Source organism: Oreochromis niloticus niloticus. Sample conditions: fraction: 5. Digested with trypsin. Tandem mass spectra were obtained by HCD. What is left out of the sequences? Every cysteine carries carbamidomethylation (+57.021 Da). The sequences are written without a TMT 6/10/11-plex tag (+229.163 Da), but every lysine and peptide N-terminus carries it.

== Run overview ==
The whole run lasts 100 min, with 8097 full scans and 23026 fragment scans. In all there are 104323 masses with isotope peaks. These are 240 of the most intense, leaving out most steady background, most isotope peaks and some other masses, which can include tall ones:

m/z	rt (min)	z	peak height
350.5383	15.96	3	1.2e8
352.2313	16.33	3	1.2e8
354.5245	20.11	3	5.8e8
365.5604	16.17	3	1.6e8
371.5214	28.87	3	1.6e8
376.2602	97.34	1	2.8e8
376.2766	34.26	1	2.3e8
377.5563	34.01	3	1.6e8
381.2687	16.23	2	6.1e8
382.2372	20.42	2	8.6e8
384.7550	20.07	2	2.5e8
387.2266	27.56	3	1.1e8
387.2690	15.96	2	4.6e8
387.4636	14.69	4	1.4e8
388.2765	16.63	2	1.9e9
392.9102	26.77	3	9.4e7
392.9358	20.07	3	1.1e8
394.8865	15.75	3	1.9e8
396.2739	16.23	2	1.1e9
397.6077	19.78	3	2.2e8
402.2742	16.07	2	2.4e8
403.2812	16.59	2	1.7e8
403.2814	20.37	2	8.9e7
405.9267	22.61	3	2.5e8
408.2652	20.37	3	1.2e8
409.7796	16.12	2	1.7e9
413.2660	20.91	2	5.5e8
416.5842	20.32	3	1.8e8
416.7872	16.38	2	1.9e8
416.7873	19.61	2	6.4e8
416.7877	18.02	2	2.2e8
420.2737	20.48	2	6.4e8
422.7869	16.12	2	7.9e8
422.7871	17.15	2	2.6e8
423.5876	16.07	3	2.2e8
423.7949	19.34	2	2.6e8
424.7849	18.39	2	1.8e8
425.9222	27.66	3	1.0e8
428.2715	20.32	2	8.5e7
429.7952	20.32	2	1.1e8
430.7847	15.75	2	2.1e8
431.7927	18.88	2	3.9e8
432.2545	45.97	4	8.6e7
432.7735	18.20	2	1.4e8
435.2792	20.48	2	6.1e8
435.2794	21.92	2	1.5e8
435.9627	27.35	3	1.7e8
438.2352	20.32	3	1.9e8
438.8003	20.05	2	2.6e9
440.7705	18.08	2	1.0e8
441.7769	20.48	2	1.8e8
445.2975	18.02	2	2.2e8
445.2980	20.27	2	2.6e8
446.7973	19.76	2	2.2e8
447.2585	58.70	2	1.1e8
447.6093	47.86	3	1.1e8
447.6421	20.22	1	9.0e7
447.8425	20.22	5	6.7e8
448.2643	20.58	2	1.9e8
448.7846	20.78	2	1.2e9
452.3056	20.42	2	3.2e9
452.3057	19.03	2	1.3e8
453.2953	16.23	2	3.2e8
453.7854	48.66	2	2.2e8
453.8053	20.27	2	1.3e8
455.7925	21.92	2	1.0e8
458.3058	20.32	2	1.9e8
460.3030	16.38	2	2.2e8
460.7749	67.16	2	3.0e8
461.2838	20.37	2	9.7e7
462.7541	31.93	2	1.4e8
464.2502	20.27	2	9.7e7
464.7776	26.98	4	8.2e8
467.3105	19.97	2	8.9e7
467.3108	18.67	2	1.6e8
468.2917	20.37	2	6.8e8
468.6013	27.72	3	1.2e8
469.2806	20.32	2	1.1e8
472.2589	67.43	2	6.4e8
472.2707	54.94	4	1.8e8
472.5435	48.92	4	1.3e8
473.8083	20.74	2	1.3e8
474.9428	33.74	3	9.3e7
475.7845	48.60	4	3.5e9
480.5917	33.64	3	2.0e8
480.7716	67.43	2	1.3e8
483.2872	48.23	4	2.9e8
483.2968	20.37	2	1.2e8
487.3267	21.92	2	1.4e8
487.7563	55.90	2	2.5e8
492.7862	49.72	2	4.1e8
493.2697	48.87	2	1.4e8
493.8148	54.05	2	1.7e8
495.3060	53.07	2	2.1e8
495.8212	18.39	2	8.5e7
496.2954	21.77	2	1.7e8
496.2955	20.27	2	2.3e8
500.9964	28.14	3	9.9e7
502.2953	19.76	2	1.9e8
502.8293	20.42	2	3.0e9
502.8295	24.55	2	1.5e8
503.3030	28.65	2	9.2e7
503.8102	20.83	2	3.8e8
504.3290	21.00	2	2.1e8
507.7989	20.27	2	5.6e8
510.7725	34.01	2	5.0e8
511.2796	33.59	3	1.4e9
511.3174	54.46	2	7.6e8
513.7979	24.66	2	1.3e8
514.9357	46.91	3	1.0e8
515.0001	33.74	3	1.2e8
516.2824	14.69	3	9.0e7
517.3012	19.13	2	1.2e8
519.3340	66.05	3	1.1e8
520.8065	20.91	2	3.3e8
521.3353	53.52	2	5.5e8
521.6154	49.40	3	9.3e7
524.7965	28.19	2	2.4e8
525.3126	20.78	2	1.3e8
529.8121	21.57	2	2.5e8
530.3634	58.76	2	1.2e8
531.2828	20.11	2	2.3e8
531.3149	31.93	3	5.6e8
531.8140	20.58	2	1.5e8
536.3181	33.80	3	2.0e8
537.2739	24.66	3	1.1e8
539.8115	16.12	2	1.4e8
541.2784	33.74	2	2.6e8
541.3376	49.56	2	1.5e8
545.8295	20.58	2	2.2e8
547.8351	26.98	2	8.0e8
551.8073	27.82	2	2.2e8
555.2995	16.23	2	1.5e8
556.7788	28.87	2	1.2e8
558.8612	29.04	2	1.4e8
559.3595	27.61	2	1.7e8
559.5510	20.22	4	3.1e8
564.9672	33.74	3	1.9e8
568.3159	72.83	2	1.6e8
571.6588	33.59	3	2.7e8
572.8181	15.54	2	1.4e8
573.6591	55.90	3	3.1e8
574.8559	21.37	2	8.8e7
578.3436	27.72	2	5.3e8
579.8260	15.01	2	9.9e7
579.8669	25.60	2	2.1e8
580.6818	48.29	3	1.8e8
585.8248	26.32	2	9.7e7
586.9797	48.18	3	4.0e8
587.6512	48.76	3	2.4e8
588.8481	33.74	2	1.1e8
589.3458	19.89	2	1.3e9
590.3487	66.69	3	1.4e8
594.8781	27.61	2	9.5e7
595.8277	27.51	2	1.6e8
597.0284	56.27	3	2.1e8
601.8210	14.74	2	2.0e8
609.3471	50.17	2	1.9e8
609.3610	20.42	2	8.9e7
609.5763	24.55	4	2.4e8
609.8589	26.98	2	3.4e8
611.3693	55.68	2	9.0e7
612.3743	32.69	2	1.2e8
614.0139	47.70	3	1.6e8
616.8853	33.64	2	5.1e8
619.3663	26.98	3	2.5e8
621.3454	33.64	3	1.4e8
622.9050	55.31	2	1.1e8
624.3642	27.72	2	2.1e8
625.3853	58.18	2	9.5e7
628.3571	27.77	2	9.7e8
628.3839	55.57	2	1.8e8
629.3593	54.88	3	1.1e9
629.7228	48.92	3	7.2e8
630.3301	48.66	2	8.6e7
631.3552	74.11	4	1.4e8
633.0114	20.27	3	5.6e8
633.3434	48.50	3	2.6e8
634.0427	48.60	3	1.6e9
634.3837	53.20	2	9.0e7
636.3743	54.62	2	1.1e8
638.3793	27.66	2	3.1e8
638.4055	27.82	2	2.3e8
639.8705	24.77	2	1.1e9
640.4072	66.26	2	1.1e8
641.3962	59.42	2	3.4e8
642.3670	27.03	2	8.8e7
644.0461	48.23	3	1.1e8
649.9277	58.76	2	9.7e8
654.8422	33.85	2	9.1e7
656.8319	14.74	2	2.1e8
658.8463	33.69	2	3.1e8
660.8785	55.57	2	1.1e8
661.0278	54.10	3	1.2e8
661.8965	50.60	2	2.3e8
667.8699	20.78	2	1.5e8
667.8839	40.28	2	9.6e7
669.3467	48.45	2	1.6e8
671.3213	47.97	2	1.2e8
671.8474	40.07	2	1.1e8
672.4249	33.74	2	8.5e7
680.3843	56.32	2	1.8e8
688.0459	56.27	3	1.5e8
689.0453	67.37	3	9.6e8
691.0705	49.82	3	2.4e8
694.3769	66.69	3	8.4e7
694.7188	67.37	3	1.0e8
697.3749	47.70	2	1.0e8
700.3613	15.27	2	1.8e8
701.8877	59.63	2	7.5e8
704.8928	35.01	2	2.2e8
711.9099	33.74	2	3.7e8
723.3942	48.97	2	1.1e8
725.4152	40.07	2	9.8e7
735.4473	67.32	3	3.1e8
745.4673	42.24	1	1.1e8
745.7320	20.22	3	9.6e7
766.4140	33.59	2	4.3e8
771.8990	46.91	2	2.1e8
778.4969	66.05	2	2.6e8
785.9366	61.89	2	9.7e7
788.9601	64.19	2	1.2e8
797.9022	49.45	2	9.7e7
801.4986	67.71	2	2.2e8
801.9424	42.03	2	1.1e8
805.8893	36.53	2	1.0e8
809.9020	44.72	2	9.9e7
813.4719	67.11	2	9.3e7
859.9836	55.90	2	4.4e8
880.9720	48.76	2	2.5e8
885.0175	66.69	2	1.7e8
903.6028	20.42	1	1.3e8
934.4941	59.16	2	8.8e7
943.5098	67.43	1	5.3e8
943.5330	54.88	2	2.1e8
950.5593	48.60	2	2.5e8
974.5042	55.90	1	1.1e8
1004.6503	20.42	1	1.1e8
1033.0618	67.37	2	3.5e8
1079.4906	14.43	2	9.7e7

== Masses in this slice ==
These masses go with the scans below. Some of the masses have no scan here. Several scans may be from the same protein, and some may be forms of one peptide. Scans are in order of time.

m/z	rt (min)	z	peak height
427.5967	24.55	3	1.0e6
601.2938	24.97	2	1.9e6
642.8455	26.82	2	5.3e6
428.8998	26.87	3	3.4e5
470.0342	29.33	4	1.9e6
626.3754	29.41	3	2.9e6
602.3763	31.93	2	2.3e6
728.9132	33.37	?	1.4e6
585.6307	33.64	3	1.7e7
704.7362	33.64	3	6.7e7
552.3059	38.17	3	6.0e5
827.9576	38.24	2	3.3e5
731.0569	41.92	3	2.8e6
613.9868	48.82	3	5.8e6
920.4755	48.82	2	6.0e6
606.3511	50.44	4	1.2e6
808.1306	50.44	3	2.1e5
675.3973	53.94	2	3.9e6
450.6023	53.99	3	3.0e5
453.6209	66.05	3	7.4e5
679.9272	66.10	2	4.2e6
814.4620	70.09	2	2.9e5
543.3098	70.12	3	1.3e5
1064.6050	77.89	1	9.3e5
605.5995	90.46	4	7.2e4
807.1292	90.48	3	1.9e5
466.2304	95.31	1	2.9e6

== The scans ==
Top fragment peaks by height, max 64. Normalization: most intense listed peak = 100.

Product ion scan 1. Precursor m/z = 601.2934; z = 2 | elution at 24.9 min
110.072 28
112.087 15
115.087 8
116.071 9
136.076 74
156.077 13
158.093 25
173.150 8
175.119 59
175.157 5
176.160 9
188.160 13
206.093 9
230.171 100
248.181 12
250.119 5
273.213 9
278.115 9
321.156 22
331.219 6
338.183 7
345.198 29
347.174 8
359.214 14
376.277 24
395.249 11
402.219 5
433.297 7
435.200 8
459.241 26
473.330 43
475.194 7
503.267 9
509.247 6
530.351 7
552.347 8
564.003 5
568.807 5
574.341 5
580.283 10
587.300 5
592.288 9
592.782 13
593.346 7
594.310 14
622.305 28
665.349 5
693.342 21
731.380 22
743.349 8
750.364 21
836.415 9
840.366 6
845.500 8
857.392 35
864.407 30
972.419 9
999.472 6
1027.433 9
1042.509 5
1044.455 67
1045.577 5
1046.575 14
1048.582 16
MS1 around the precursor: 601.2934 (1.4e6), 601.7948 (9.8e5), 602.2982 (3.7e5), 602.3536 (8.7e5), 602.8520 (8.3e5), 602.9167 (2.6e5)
Possible peptides:
#1 DNYAGNYR | 99%
Source protein: Myosin-binding protein C, slow-type (MYBPC1, I3ITV1)
What each peak is: 175.119 = y1, 338.183 = y2, 509.247 = y4, 580.283 = y5, 743.349 = y6, 857.392 = y7, 345.198 = b1, 459.241 = b2, 622.305 = b3, 693.342 = b4, 750.364 = b5, 864.407 = b6, 158.093 = y1-NH3, 321.156 = y2-NH3, 435.200 = y3-NH3, 840.366 = y7-NH3, 594.310 = a3, 665.349 = a4, 836.415 = a6, 592.288 = prec-H2O++, 592.782 = prec-NH3++, 250.119 = internal-NY-CO, 278.115 = internal-NY, 112.087 = immonium R-NH3, 136.076 = immonium Y, 230.171 = whole tag

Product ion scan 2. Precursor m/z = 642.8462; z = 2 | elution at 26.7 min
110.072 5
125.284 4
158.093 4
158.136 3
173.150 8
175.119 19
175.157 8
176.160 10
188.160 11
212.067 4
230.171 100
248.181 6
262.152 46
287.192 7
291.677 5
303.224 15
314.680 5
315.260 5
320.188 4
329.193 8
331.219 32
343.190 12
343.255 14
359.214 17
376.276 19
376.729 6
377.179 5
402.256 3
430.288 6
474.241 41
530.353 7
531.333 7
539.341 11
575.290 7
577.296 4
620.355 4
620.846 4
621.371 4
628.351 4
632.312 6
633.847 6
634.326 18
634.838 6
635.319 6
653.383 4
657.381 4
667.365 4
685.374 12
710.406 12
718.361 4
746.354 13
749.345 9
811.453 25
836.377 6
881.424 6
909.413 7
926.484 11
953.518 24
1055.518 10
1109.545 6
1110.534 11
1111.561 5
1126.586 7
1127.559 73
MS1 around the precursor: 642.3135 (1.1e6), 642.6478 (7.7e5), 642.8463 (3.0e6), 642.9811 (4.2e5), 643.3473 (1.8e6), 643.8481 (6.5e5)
Possible peptides:
#1 EDTGNYK | 99%
Source protein: Myosin-binding protein C, slow-type (MYBPC1, I3ITV1)
What each peak is: 376.276 = y1, 539.341 = y2, 653.383 = y3, 710.406 = y4, 811.453 = y5, 926.484 = y6, 359.214 = b1, 474.241 = b2, 575.290 = b3, 632.312 = b4, 746.354 = b5, 909.413 = b6, 331.219 = a1, 718.361 = a5, 881.424 = a6, 633.847 = prec-H2O++, 230.171 = whole tag

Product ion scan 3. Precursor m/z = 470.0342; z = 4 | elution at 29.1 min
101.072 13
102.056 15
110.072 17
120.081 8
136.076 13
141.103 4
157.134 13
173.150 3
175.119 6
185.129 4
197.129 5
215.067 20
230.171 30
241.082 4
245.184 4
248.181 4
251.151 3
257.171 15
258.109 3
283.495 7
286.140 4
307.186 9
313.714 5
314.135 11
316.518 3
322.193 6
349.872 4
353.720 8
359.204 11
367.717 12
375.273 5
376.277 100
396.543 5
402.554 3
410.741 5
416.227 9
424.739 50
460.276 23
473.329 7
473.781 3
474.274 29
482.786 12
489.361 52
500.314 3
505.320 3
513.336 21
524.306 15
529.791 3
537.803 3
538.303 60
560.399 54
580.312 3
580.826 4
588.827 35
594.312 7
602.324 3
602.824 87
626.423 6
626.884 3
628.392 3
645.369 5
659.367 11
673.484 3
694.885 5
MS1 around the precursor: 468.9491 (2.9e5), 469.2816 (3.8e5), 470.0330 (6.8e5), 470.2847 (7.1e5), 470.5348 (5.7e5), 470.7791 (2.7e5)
Possible peptides:
#1 RNPHNVQEIALK | 99%
Source protein: Vitellogenin 3, phosvitinless (vtg3, A0A669BEG9)
What each peak is: 376.277 = y1, 489.361 = y2, 245.184 = y2++, 560.399 = y3, 673.484 = y4, 500.314 = b2, 367.717 = b4++, 424.739 = b5++, 283.495 = b5+++, 474.274 = b6++, 316.518 = b6+++, 538.303 = b7++, 359.204 = b7+++, 602.824 = b8++, 659.367 = b9++, 694.885 = b10++, 416.227 = b5-NH3++, 529.791 = b7-NH3++, 594.312 = b8-NH3++, 157.134 = internal-IA-CO, 185.129 = internal-IA, 258.109 = internal-QE, 101.072 = immonium Q, 102.056 = immonium E, 110.072 = immonium H, 230.171 = whole tag

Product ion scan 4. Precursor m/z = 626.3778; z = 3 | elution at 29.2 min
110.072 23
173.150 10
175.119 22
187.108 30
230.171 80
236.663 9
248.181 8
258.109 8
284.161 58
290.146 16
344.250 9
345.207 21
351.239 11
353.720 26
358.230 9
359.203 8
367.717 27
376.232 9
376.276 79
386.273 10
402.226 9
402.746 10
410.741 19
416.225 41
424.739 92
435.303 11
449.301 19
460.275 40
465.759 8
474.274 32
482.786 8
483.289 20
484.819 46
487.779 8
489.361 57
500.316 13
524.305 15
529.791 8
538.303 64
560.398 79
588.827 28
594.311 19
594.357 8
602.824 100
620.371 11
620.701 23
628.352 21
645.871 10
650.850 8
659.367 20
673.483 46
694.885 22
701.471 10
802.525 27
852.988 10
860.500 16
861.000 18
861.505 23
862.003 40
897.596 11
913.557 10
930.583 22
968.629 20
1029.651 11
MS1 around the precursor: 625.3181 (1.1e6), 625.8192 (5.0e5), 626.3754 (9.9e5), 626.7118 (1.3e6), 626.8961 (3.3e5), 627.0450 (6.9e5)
The same neutral mass as scan 3, at another charge and at about the same time. The peaks in common include scan 3's b7++, b8++, b9++, b10++, y1, y2, y3 and y4.
Possible peptides:
#1 RNPHNVQEIALK | 99%
Source protein: Vitellogenin 3, phosvitinless (vtg3, A0A669BEG9)
What each peak is: 376.276 = y1, 489.361 = y2, 560.398 = y3, 673.483 = y4, 802.525 = y5, 930.583 = y6, 1029.651 = y7, 386.273 = b1, 500.316 = b2, 367.717 = b4++, 424.739 = b5++, 474.274 = b6++, 538.303 = b7++, 602.824 = b8++, 659.367 = b9++, 694.885 = b10++, 913.557 = y6-NH3, 483.289 = b2-NH3, 359.203 = b4-NH3++, 416.225 = b5-NH3++, 465.759 = b6-NH3++, 529.791 = b7-NH3++, 594.311 = b8-NH3++, 650.850 = b9-NH3++, 620.371 = prec-H2O+++, 620.701 = prec-NH3+++, 258.109 = internal-QE, 110.072 = immonium H, 230.171 = whole tag

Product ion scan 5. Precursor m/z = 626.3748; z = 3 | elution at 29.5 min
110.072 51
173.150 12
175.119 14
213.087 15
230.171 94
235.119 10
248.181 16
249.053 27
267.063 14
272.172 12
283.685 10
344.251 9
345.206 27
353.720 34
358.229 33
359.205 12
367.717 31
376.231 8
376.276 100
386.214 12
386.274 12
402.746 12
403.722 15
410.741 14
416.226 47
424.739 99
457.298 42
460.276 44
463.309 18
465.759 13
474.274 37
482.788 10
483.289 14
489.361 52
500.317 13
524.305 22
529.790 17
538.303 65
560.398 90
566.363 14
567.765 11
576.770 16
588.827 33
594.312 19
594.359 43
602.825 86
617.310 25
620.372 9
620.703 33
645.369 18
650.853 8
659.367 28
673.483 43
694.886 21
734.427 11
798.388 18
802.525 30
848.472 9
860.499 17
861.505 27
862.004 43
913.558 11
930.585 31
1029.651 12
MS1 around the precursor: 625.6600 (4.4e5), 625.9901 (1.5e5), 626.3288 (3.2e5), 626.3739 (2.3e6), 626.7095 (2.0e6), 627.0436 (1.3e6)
Same neutral mass as scan 3, at another charge and at about the same time. Shared peaks include scan 3's b7++, b8++, b9++, b10++, y1, y2, y3 and y4.
Possible peptides:
#1 RNPHNVQEIALK | 99%
Source protein: Vitellogenin 3, phosvitinless (vtg3, A0A669BEG9)
What each peak is: 376.276 = y1, 489.361 = y2, 560.398 = y3, 673.483 = y4, 802.525 = y5, 930.585 = y6, 1029.651 = y7, 386.274 = b1, 500.317 = b2, 734.427 = b4, 367.717 = b4++, 848.472 = b5, 424.739 = b5++, 474.274 = b6++, 538.303 = b7++, 602.825 = b8++, 659.367 = b9++, 694.886 = b10++, 913.558 = y6-NH3, 483.289 = b2-NH3, 359.205 = b4-NH3++, 416.226 = b5-NH3++, 465.759 = b6-NH3++, 529.790 = b7-NH3++, 594.312 = b8-NH3++, 650.853 = b9-NH3++, 620.372 = prec-H2O+++, 620.703 = prec-NH3+++, 235.119 = internal-PH, 110.072 = immonium H, 230.171 = whole tag

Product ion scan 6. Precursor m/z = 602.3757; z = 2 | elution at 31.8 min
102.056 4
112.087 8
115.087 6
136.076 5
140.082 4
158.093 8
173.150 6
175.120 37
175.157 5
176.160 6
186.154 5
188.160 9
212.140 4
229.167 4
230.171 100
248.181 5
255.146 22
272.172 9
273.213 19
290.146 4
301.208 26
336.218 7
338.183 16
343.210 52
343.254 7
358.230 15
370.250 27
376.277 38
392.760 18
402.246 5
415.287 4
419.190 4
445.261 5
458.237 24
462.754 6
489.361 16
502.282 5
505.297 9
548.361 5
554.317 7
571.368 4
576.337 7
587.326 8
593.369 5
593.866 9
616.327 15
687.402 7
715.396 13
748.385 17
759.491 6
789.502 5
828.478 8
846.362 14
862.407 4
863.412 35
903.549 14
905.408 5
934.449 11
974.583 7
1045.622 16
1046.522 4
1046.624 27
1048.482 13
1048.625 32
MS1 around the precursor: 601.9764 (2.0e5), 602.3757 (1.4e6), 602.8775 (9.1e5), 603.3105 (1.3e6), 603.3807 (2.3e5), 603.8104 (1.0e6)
Possible peptides:
#1 AGSGNVLK | 99%
Source protein: 26S proteasome non-ATPase regulatory subunit 2 (PSMD2, I3JXE6)
What each peak is: 376.277 = y1, 489.361 = y2, 759.491 = y5, 903.549 = y7, 301.208 = b1, 358.230 = b2, 445.261 = b3, 502.282 = b4, 616.327 = b5, 715.396 = b6, 828.478 = b7, 273.213 = a1, 687.402 = a6, 593.369 = prec-H2O++, 593.866 = prec-NH3++, 230.171 = whole tag

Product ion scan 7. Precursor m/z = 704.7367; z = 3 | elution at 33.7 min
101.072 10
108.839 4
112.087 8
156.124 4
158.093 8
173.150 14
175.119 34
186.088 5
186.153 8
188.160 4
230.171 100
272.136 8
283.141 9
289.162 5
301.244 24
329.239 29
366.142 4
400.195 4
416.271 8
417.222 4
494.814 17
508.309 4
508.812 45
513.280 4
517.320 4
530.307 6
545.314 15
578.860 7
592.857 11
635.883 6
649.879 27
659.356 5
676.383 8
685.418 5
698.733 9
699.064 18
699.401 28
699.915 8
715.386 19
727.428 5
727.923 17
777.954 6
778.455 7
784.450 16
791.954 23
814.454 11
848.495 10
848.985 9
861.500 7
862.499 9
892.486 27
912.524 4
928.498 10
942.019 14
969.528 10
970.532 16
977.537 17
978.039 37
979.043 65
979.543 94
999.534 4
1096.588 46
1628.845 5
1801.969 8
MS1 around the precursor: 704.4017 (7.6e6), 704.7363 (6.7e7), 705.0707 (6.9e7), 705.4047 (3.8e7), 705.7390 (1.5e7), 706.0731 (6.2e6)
Possible peptides:
#1 VSEGGKPANVGQLQNR | 99%
Source protein: Vitellogenin 3, phosvitinless (vtg3, A0A669BEG9)
What each peak is: 175.119 = y1, 289.162 = y2, 417.222 = y3, 530.307 = y4, 715.386 = y6, 814.454 = y7, 928.498 = y8, 999.534 = y9, 1096.588 = y10, 727.428 = y11++, 784.450 = y13++, 892.486 = y15++, 329.239 = b1, 416.271 = b2, 545.314 = b3, 659.356 = b5, 508.812 = b6++, 592.857 = b8++, 649.879 = b9++, 727.923 = b11++, 791.954 = b12++, 848.495 = b13++, 912.524 = b14++, 158.093 = y1-NH3, 272.136 = y2-NH3, 400.195 = y3-NH3, 513.280 = y4-NH3, 301.244 = a1, 517.320 = a3, 698.733 = prec-H2O+++, 699.064 = prec-NH3+++, 186.088 = internal-AN, 283.141 = internal-PAN, 101.072 = immonium Q, 112.087 = immonium R-NH3, 230.171 = whole tag, 699.401 = prec-NH3+++ iso1

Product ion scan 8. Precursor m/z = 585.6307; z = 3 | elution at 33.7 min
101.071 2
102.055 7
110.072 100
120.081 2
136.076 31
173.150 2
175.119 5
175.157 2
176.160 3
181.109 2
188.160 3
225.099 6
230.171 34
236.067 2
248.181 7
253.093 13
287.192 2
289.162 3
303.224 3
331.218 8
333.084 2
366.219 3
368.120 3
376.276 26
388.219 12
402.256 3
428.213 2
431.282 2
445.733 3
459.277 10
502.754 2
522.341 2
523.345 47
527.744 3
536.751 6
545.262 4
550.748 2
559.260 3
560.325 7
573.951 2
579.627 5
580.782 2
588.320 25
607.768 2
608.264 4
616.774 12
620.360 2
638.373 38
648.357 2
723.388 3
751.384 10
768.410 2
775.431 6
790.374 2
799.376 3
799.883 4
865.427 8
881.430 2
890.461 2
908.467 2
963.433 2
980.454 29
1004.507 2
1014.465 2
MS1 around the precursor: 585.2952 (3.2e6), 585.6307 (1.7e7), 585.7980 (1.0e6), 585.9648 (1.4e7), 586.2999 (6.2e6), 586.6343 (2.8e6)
Possible peptides:
#1 TQEYNDHDFK | 99%
Source protein: Myosin-binding protein C, slow-type (MYBPC1, I3ITV1)
What each peak is: 376.276 = y1, 523.345 = y2, 638.373 = y3, 775.431 = y4, 388.219 = y4++, 890.461 = y5, 445.733 = y5++, 1004.507 = y6, 502.754 = y6++, 331.218 = b1, 459.277 = b2, 588.320 = b3, 751.384 = b4, 865.427 = b5, 980.454 = b6, 559.260 = b7++, 616.774 = b8++, 620.360 = y3-H2O, 963.433 = b6-NH3, 550.748 = b7-NH3++, 607.768 = b8-H2O++, 608.264 = b8-NH3++, 303.224 = a1, 431.282 = a2, 560.325 = a3, 723.388 = a4, 579.627 = prec-H2O+++, 225.099 = internal-DH-CO, 253.093 = internal-DH, 368.120 = internal-DHD, 101.071 = immonium Q, 102.055 = immonium E, 110.072 = immonium H, 120.081 = immonium F, 136.076 = immonium Y, 230.171 = whole tag

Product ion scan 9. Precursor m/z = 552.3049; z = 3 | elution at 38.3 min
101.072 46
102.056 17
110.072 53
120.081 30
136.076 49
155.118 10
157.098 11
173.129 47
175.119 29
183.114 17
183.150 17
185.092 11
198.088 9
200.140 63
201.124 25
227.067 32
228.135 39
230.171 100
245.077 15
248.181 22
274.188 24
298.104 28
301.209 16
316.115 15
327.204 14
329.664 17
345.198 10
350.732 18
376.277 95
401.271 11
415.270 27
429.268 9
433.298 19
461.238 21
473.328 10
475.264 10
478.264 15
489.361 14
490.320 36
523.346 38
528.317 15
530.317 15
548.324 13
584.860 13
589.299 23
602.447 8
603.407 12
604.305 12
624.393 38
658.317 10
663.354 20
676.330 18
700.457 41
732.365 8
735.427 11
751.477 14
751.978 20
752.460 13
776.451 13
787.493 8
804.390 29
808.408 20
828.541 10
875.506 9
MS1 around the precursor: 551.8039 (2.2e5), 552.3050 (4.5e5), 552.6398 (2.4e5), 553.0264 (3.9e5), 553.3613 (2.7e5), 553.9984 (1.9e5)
Possible peptides:
#1 ACQSQVQTFK | 99%
Source protein: Cytochrome c oxidase assembly factor 4 homolog (COA4, I3L004)
What each peak is: 376.277 = y1, 523.346 = y2, 624.393 = y3, 752.460 = y4, 301.209 = b1, 461.238 = b2, 589.299 = b3, 676.330 = b4, 804.390 = b5, 735.427 = y4-NH3, 658.317 = b4-H2O, 101.072 = immonium Q, 120.081 = immonium F, 230.171 = whole tag
Probably co-isolated: AQTYDLQESNVR [z=3] - 175.119 = y1, 274.188 = y2, 429.268 = b2, 475.264 = y4, 530.317 = b3, 604.305 = y5, 732.365 = y6, 808.408 = b5

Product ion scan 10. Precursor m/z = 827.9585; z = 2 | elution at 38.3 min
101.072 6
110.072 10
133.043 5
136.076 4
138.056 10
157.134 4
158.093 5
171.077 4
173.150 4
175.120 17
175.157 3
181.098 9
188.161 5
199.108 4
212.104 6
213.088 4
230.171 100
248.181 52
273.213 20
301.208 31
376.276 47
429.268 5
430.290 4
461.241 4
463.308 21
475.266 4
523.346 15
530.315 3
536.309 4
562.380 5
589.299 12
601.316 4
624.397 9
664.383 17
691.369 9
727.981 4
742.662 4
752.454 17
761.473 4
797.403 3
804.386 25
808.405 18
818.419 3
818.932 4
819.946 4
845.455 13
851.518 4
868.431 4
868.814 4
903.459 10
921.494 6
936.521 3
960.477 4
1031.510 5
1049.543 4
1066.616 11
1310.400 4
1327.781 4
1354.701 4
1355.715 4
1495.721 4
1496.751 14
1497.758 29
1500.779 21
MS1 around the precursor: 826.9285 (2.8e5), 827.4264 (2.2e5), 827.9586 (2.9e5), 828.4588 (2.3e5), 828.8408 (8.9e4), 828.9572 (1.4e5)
Same neutral mass as scan 9, at another charge and at about the same time. Recurring here: that scan's b1, b2, b3, b5, y1, y2, y3 and y4.
Possible peptides:
#1 ACQSQVQTFK | 99%
Source protein: Cytochrome c oxidase assembly factor 4 homolog (COA4, I3L004)
What each peak is: 376.276 = y1, 523.346 = y2, 624.397 = y3, 752.454 = y4, 851.518 = y5, 1066.616 = y7, 1354.701 = y9, 301.208 = b1, 461.241 = b2, 589.299 = b3, 804.386 = b5, 903.459 = b6, 1031.510 = b7, 273.213 = a1, 101.072 = immonium Q, 133.043 = immonium C(cam), 230.171 = whole tag, 1355.715 = y9 iso1
Probably co-isolated: AQTYDLQESNVR [z=2] - 175.120 = y1, 429.268 = b2, 475.266 = y4, 530.315 = b3, 808.405 = b5, 845.455 = y7, 921.494 = b6, 960.477 = y8, 1049.543 = b7

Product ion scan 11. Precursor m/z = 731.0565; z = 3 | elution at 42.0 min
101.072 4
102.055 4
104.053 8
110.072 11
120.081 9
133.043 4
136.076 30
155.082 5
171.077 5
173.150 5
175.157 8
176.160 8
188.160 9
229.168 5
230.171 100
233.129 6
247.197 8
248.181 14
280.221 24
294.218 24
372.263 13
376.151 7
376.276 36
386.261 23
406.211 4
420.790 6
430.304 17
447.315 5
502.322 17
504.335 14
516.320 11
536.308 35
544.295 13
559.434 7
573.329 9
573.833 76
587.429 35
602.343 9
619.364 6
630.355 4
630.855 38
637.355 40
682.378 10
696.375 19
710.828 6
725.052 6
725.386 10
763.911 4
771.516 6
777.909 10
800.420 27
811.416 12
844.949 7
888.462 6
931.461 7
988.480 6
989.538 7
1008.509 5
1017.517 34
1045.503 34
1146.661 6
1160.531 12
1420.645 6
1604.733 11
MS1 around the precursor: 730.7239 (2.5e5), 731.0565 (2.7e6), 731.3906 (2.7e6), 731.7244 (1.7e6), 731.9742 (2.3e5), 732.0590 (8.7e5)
Possible peptides:
#1 KPSPYDGGMYTCK | 99%
Source protein: Myosin-binding protein C, slow-type (MYBPC1, I3ITV1)
What each peak is: 376.276 = y1, 536.308 = y2, 637.355 = y3, 800.420 = y4, 931.461 = y5, 988.480 = y6, 1045.503 = y7, 1160.531 = y8, 1420.645 = y10, 710.828 = y10++, 1604.733 = y12, 587.429 = b1, 294.218 = b1++, 771.516 = b3, 386.261 = b3++, 516.320 = b5++, 1146.661 = b6, 573.833 = b6++, 602.343 = b7++, 630.855 = b8++, 696.375 = b9++, 777.909 = b10++, 559.434 = a1, 725.052 = prec-H2O+++, 725.386 = prec-NH3+++, 376.151 = internal-PYD, 104.053 = immonium M, 133.043 = immonium C(cam), 136.076 = immonium Y, 230.171 = whole tag

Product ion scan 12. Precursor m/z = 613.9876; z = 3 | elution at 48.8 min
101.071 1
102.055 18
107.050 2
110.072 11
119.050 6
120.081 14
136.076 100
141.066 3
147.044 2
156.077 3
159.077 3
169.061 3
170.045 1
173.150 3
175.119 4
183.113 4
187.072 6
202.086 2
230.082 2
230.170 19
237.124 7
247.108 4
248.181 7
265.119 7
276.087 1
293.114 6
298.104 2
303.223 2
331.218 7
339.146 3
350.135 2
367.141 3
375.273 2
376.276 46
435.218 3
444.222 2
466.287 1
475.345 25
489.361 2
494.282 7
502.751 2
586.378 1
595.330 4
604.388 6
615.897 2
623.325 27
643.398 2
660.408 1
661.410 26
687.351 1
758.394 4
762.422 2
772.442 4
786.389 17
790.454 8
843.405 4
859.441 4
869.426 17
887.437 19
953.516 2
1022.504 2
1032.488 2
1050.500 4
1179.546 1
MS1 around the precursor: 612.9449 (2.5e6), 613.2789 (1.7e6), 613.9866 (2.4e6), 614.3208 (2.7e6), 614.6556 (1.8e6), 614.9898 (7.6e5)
Possible peptides:
#1 TYEYTYEGEVK | 99%
Source protein: Vitellogenin 3, phosvitinless (vtg3, A0A669BEG9)
What each peak is: 376.276 = y1, 475.345 = y2, 604.388 = y3, 661.410 = y4, 790.454 = y5, 953.516 = y6, 331.218 = b1, 494.282 = b2, 623.325 = b3, 786.389 = b4, 887.437 = b5, 1050.500 = b6, 1179.546 = b7, 586.378 = y3-H2O, 643.398 = y4-H2O, 772.442 = y5-H2O, 869.426 = b5-H2O, 1032.488 = b6-H2O, 303.223 = a1, 466.287 = a2, 595.330 = a3, 758.394 = a4, 859.441 = a5, 1022.504 = a6, 159.077 = internal-EG-CO, 169.061 = internal-EG-H2O, 187.072 = internal-EG, 237.124 = internal-YT-CO, 247.108 = internal-YT-H2O, 265.119 = internal-YT, 293.114 = internal-YE, 350.135 = internal-YEG, 102.055 = immonium E, 136.076 = immonium Y, 230.170 = whole tag

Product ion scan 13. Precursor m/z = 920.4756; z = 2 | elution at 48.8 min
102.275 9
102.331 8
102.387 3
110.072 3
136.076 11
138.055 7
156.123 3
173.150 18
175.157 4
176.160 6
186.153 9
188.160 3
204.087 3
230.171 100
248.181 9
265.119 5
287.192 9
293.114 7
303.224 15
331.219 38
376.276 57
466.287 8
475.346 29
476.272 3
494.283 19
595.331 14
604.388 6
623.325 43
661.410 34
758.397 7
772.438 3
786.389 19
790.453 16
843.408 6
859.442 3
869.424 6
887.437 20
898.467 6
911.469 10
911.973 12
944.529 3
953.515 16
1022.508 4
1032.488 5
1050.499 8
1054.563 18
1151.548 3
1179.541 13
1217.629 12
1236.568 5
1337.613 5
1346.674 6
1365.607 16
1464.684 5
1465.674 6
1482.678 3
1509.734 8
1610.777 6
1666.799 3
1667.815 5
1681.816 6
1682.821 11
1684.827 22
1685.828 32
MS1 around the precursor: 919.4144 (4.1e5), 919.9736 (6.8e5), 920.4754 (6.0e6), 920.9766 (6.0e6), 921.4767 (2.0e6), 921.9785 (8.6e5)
Same neutral mass as scan 12, at another charge and at about the same time. Shared peaks include scan 12's b6, b7, y1, y2, y3, y4, y5 and y6.
Possible peptides:
#1 TYEYTYEGEVK | 99%
Source protein: Vitellogenin 3, phosvitinless (vtg3, A0A669BEG9)
What each peak is: 376.276 = y1, 475.346 = y2, 604.388 = y3, 661.410 = y4, 790.453 = y5, 953.515 = y6, 1054.563 = y7, 1217.629 = y8, 1346.674 = y9, 1509.734 = y10, 331.219 = b1, 494.283 = b2, 623.325 = b3, 786.389 = b4, 887.437 = b5, 1050.499 = b6, 1179.541 = b7, 1236.568 = b8, 1365.607 = b9, 1464.684 = b10, 772.438 = y5-H2O, 476.272 = b2-H2O, 869.424 = b5-H2O, 1032.488 = b6-H2O, 303.224 = a1, 466.287 = a2, 595.331 = a3, 758.397 = a4, 859.442 = a5, 1022.508 = a6, 1151.548 = a7, 1337.613 = a9, 911.469 = prec-H2O++, 265.119 = internal-YT, 293.114 = internal-YE, 136.076 = immonium Y, 230.171 = whole tag, 911.973 = prec-H2O++ iso1

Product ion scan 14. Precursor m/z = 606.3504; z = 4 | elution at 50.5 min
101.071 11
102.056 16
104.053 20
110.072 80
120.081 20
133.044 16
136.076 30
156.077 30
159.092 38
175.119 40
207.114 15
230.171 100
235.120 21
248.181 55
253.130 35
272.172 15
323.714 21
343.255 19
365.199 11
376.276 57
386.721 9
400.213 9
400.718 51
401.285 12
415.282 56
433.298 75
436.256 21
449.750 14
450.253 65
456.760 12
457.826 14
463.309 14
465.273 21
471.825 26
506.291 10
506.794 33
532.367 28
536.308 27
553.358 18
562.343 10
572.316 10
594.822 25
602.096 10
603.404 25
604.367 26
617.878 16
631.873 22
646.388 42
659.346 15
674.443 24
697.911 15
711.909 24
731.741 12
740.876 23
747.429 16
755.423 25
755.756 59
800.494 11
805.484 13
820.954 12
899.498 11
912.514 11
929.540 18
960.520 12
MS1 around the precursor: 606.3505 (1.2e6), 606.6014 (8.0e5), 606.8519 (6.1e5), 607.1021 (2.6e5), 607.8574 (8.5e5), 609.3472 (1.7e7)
Possible peptides:
#1 LKEIYEGMAPGENKR | 99%
Source protein: 26S proteasome non-ATPase regulatory subunit 2 (PSMD2, I3JXE6)
What each peak is: 175.119 = y1, 323.714 = y3++, 929.540 = y6, 465.273 = y6++, 594.822 = y9++, 659.346 = y10++, 740.876 = y11++, 343.255 = b1, 415.282 = b3++, 471.825 = b4++, 553.358 = b5++, 617.878 = b6++, 646.388 = b7++, 711.909 = b8++, 747.429 = b9++, 912.514 = y6-NH3, 456.760 = y6-NH3++, 463.309 = b4-NH3++, 602.096 = prec-NH3++++, 755.423 = internal-PGENK, 102.056 = immonium E, 104.053 = immonium M, 136.076 = immonium Y, 230.171 = whole tag

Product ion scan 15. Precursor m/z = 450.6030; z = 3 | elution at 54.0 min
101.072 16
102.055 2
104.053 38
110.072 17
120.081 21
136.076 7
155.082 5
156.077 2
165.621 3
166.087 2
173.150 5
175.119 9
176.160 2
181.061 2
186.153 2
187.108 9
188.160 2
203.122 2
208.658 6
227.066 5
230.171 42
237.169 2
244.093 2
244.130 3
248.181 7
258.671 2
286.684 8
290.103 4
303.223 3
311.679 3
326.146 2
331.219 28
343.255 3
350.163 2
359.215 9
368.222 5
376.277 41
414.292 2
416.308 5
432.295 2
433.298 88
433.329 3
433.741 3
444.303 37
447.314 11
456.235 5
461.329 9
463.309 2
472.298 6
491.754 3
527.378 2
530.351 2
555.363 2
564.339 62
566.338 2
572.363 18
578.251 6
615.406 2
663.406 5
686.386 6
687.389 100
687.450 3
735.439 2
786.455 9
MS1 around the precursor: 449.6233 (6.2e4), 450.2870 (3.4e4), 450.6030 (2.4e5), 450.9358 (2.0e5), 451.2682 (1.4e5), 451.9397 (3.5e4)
Possible peptides:
#1 TIQDVMGK | 99%
Source protein: Uncharacterized protein (ifi44g, A0A669DV12)
What each peak is: 376.277 = y1, 433.298 = y2, 564.339 = y3, 663.406 = y4, 331.219 = b1, 444.303 = b2, 572.363 = b3, 687.389 = b4, 786.455 = b5, 303.223 = a1, 416.308 = a2, 244.093 = internal-QD, 101.072 = immonium Q, 104.053 = immonium M, 230.171 = whole tag

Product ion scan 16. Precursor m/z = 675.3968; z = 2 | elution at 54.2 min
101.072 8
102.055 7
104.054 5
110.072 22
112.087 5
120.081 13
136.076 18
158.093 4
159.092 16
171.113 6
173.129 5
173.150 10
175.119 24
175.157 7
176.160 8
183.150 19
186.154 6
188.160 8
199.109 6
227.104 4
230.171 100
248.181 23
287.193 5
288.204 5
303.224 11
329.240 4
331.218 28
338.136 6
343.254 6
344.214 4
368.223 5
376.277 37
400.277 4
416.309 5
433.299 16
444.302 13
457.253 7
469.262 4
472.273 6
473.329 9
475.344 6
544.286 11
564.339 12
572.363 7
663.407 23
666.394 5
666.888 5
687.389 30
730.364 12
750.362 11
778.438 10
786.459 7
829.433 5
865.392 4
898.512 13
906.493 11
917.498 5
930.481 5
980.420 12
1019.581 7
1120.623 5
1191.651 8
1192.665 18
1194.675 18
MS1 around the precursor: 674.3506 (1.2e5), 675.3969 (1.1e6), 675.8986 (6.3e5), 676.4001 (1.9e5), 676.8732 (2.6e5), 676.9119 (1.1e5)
The same neutral mass as scan 15, in a different charge state and at about the same time. Shared peaks include scan 15's b2, b3, b4, b5, y1, y2, y3 and y4.
Possible peptides:
#1 TIQDVMGK | 99%
Source protein: Uncharacterized protein (ifi44g, A0A669DV12)
What each peak is: 376.277 = y1, 433.299 = y2, 564.339 = y3, 663.407 = y4, 778.438 = y5, 906.493 = y6, 1019.581 = y7, 331.218 = b1, 444.302 = b2, 572.363 = b3, 687.389 = b4, 786.459 = b5, 917.498 = b6, 303.224 = a1, 416.309 = a2, 666.394 = prec-H2O++, 666.888 = prec-NH3++, 101.072 = immonium Q, 104.054 = immonium M, 230.171 = whole tag

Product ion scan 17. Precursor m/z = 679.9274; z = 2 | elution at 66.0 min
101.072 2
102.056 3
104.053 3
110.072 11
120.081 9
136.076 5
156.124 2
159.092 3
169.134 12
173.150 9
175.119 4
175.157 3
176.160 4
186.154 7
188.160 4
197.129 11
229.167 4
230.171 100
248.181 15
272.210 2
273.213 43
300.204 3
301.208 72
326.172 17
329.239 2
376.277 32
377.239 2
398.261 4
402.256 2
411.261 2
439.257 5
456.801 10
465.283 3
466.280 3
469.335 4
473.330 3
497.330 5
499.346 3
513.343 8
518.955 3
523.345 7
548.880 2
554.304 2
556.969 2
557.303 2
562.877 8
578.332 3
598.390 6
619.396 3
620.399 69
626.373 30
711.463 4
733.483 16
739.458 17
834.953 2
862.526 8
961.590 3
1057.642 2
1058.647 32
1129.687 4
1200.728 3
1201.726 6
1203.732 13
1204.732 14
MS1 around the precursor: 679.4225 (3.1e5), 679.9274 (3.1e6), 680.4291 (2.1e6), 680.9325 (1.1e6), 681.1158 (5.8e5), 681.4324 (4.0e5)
Possible peptides:
#1 APVELPFK | 99%
Source protein: Vitellogenin 3, phosvitinless (vtg3, A0A669BEG9)
What each peak is: 376.277 = y1, 523.345 = y2, 620.399 = y3, 733.483 = y4, 862.526 = y5, 961.590 = y6, 1058.647 = y7, 301.208 = b1, 398.261 = b2, 497.330 = b3, 626.373 = b4, 739.458 = b5, 273.213 = a1, 469.335 = a3, 711.463 = a5, 169.134 = internal-PV-CO, 197.129 = internal-PV, 326.172 = internal-PVE, 439.257 = internal-PVEL, 102.056 = immonium E, 120.081 = immonium F, 230.171 = whole tag

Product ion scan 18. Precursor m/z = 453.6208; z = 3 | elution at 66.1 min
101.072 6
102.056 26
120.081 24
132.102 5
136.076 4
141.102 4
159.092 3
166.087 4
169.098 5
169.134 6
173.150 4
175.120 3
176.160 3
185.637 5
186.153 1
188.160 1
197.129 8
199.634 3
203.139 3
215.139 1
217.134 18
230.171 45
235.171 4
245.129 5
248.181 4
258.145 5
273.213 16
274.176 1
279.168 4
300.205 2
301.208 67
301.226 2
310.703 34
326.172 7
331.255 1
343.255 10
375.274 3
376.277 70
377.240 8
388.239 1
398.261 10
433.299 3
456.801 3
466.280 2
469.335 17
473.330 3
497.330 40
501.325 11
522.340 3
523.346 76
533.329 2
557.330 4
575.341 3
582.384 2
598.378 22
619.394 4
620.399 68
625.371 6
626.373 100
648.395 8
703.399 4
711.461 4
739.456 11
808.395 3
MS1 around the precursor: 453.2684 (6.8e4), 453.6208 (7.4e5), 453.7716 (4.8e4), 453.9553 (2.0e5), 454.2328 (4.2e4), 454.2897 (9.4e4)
Same neutral mass as scan 17, in a different charge state and at about the same time. Shared peaks include scan 17's b1, b2, b3, b4, b5, y1, y2 and y3.
Possible peptides:
#1 APVELPFK | 99%
Source protein: Vitellogenin 3, phosvitinless (vtg3, A0A669BEG9)
What each peak is: 376.277 = y1, 523.346 = y2, 620.399 = y3, 310.703 = y3++, 301.208 = b1, 398.261 = b2, 497.330 = b3, 626.373 = b4, 739.456 = b5, 273.213 = a1, 469.335 = a3, 598.378 = a4, 711.461 = a5, 169.134 = internal-PV-CO, 197.129 = internal-PV, 217.134 = internal-PF-CO, 245.129 = internal-PF, 326.172 = internal-PVE, 102.056 = immonium E, 120.081 = immonium F, 230.171 = whole tag

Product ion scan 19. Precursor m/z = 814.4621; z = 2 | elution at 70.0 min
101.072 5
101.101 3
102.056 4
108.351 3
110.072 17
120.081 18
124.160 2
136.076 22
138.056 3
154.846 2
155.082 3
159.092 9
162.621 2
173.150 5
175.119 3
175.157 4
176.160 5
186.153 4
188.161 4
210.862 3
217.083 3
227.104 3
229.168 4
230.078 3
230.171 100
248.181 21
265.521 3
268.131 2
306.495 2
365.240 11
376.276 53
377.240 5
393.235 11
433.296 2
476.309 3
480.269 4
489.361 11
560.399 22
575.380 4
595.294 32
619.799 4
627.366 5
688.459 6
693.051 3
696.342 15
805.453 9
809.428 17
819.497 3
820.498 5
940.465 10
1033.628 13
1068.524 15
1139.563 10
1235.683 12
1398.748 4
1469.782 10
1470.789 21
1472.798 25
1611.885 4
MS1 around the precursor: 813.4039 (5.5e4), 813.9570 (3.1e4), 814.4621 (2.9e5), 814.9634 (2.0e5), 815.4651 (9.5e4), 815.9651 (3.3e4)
Possible peptides:
#1 YSDTLMQALK | 99%
Source protein: Queuosine 5'-phosphate N-glycosylase/hydrolase (QNG1, I3KCQ0)
What each peak is: 376.276 = y1, 489.361 = y2, 560.399 = y3, 688.459 = y4, 819.497 = y5, 1033.628 = y7, 1235.683 = y9, 393.235 = b1, 480.269 = b2, 595.294 = b3, 696.342 = b4, 809.428 = b5, 940.465 = b6, 1068.524 = b7, 1139.563 = b8, 365.240 = a1, 805.453 = prec-H2O++, 217.083 = internal-DT, 101.072 = immonium Q, 136.076 = immonium Y, 230.171 = whole tag

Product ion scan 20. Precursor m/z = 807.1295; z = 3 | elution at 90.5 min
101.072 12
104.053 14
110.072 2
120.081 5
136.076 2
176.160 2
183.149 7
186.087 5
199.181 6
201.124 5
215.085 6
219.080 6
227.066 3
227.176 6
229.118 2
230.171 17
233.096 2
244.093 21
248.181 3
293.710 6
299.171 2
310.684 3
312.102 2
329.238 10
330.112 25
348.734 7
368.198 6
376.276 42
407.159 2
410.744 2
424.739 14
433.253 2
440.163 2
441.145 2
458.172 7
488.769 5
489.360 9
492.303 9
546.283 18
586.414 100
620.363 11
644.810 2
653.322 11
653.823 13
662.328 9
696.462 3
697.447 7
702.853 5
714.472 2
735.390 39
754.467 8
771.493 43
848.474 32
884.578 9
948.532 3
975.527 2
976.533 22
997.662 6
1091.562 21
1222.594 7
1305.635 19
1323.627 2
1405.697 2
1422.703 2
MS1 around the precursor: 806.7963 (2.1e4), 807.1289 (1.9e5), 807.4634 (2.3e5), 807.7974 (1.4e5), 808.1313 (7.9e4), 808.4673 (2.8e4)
Possible peptides:
#1 VYQDLQDMTVLLGQPIK | 99%
Source protein: Myosin-binding protein C, slow-type (MYBPC1, I3ITV1)
What each peak is: 376.276 = y1, 489.360 = y2, 586.414 = y3, 293.710 = y3++, 714.472 = y4, 771.493 = y5, 884.578 = y6, 997.662 = y7, 329.238 = b1, 492.303 = b2, 620.363 = b3, 735.390 = b4, 848.474 = b5, 976.533 = b6, 1091.562 = b7, 1222.594 = b8, 1422.703 = b10, 696.462 = y4-H2O, 697.447 = y4-NH3, 754.467 = y5-NH3, 1305.635 = b9-H2O, 1405.697 = b10-NH3, 948.532 = a6, 186.087 = internal-GQ, 199.181 = internal-LL-CO, 201.124 = internal-TV, 215.085 = internal-MT-H2O, 227.176 = internal-LL, 229.118 = internal-DL, 233.096 = internal-MT, 244.093 = internal-QD, 299.171 = internal-LGQ, 407.159 = internal-YQD, 101.072 = immonium Q, 104.053 = immonium M, 136.076 = immonium Y, 230.171 = whole tag

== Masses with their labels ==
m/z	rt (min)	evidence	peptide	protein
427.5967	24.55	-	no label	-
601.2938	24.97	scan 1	DNYAGNYR	MYBPC1
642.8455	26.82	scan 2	EDTGNYK	MYBPC1
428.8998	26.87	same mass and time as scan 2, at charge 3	EDTGNYK	MYBPC1
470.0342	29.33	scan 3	RNPHNVQEIALK	vtg3
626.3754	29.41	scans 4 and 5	RNPHNVQEIALK	vtg3
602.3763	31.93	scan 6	AGSGNVLK	PSMD2
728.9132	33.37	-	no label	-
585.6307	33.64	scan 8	TQEYNDHDFK	MYBPC1
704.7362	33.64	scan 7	VSEGGKPANVGQLQNR	vtg3
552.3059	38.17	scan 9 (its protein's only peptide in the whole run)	ACQSQVQTFK	COA4 (rests on one peptide)
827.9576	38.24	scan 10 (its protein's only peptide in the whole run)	ACQSQVQTFK	COA4 (rests on one peptide)
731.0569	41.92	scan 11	KPSPYDGGMYTCK	MYBPC1
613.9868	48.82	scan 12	TYEYTYEGEVK	vtg3
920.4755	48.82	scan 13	TYEYTYEGEVK	vtg3
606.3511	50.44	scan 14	LKEIYEGMAPGENKR	PSMD2
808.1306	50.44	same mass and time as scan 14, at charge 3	LKEIYEGMAPGENKR	PSMD2
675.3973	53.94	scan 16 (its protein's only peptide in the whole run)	TIQDVMGK	ifi44g (rests on one peptide)
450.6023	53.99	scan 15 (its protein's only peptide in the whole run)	TIQDVMGK	ifi44g (rests on one peptide)
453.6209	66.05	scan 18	APVELPFK	vtg3
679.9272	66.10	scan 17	APVELPFK	vtg3
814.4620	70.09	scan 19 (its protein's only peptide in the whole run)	YSDTLMQALK	QNG1 (rests on one peptide)
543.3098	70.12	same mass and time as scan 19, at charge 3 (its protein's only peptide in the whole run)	YSDTLMQALK	QNG1 (rests on one peptide)
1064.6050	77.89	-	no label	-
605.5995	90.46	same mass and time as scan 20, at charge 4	VYQDLQDMTVLLGQPIK	MYBPC1
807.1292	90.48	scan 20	VYQDLQDMTVLLGQPIK	MYBPC1
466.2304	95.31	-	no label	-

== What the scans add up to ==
- Scans 1, 2, 8, 11 and 20: 5 peptides of Myosin-binding protein C, slow-type (MYBPC1, I3ITV1). These scans cover residues 106-113, 391-407, 567-573, 991-1000 and 1064-1076 of its 1098 residues.
- Scans 3, 4, 5, 7, 12, 13, 17 and 18: 4 peptides of Vitellogenin 3, phosvitinless (vtg3, A0A669BEG9). These scans cover residues 51-61, 289-304, 550-561 and 893-900 of its 1271 residues.
- Scans 6 and 14: 2 peptides of 26S proteasome non-ATPase regulatory subunit 2 (PSMD2, I3JXE6). These scans cover residues 102-116 and 597-604 of its 906 residues.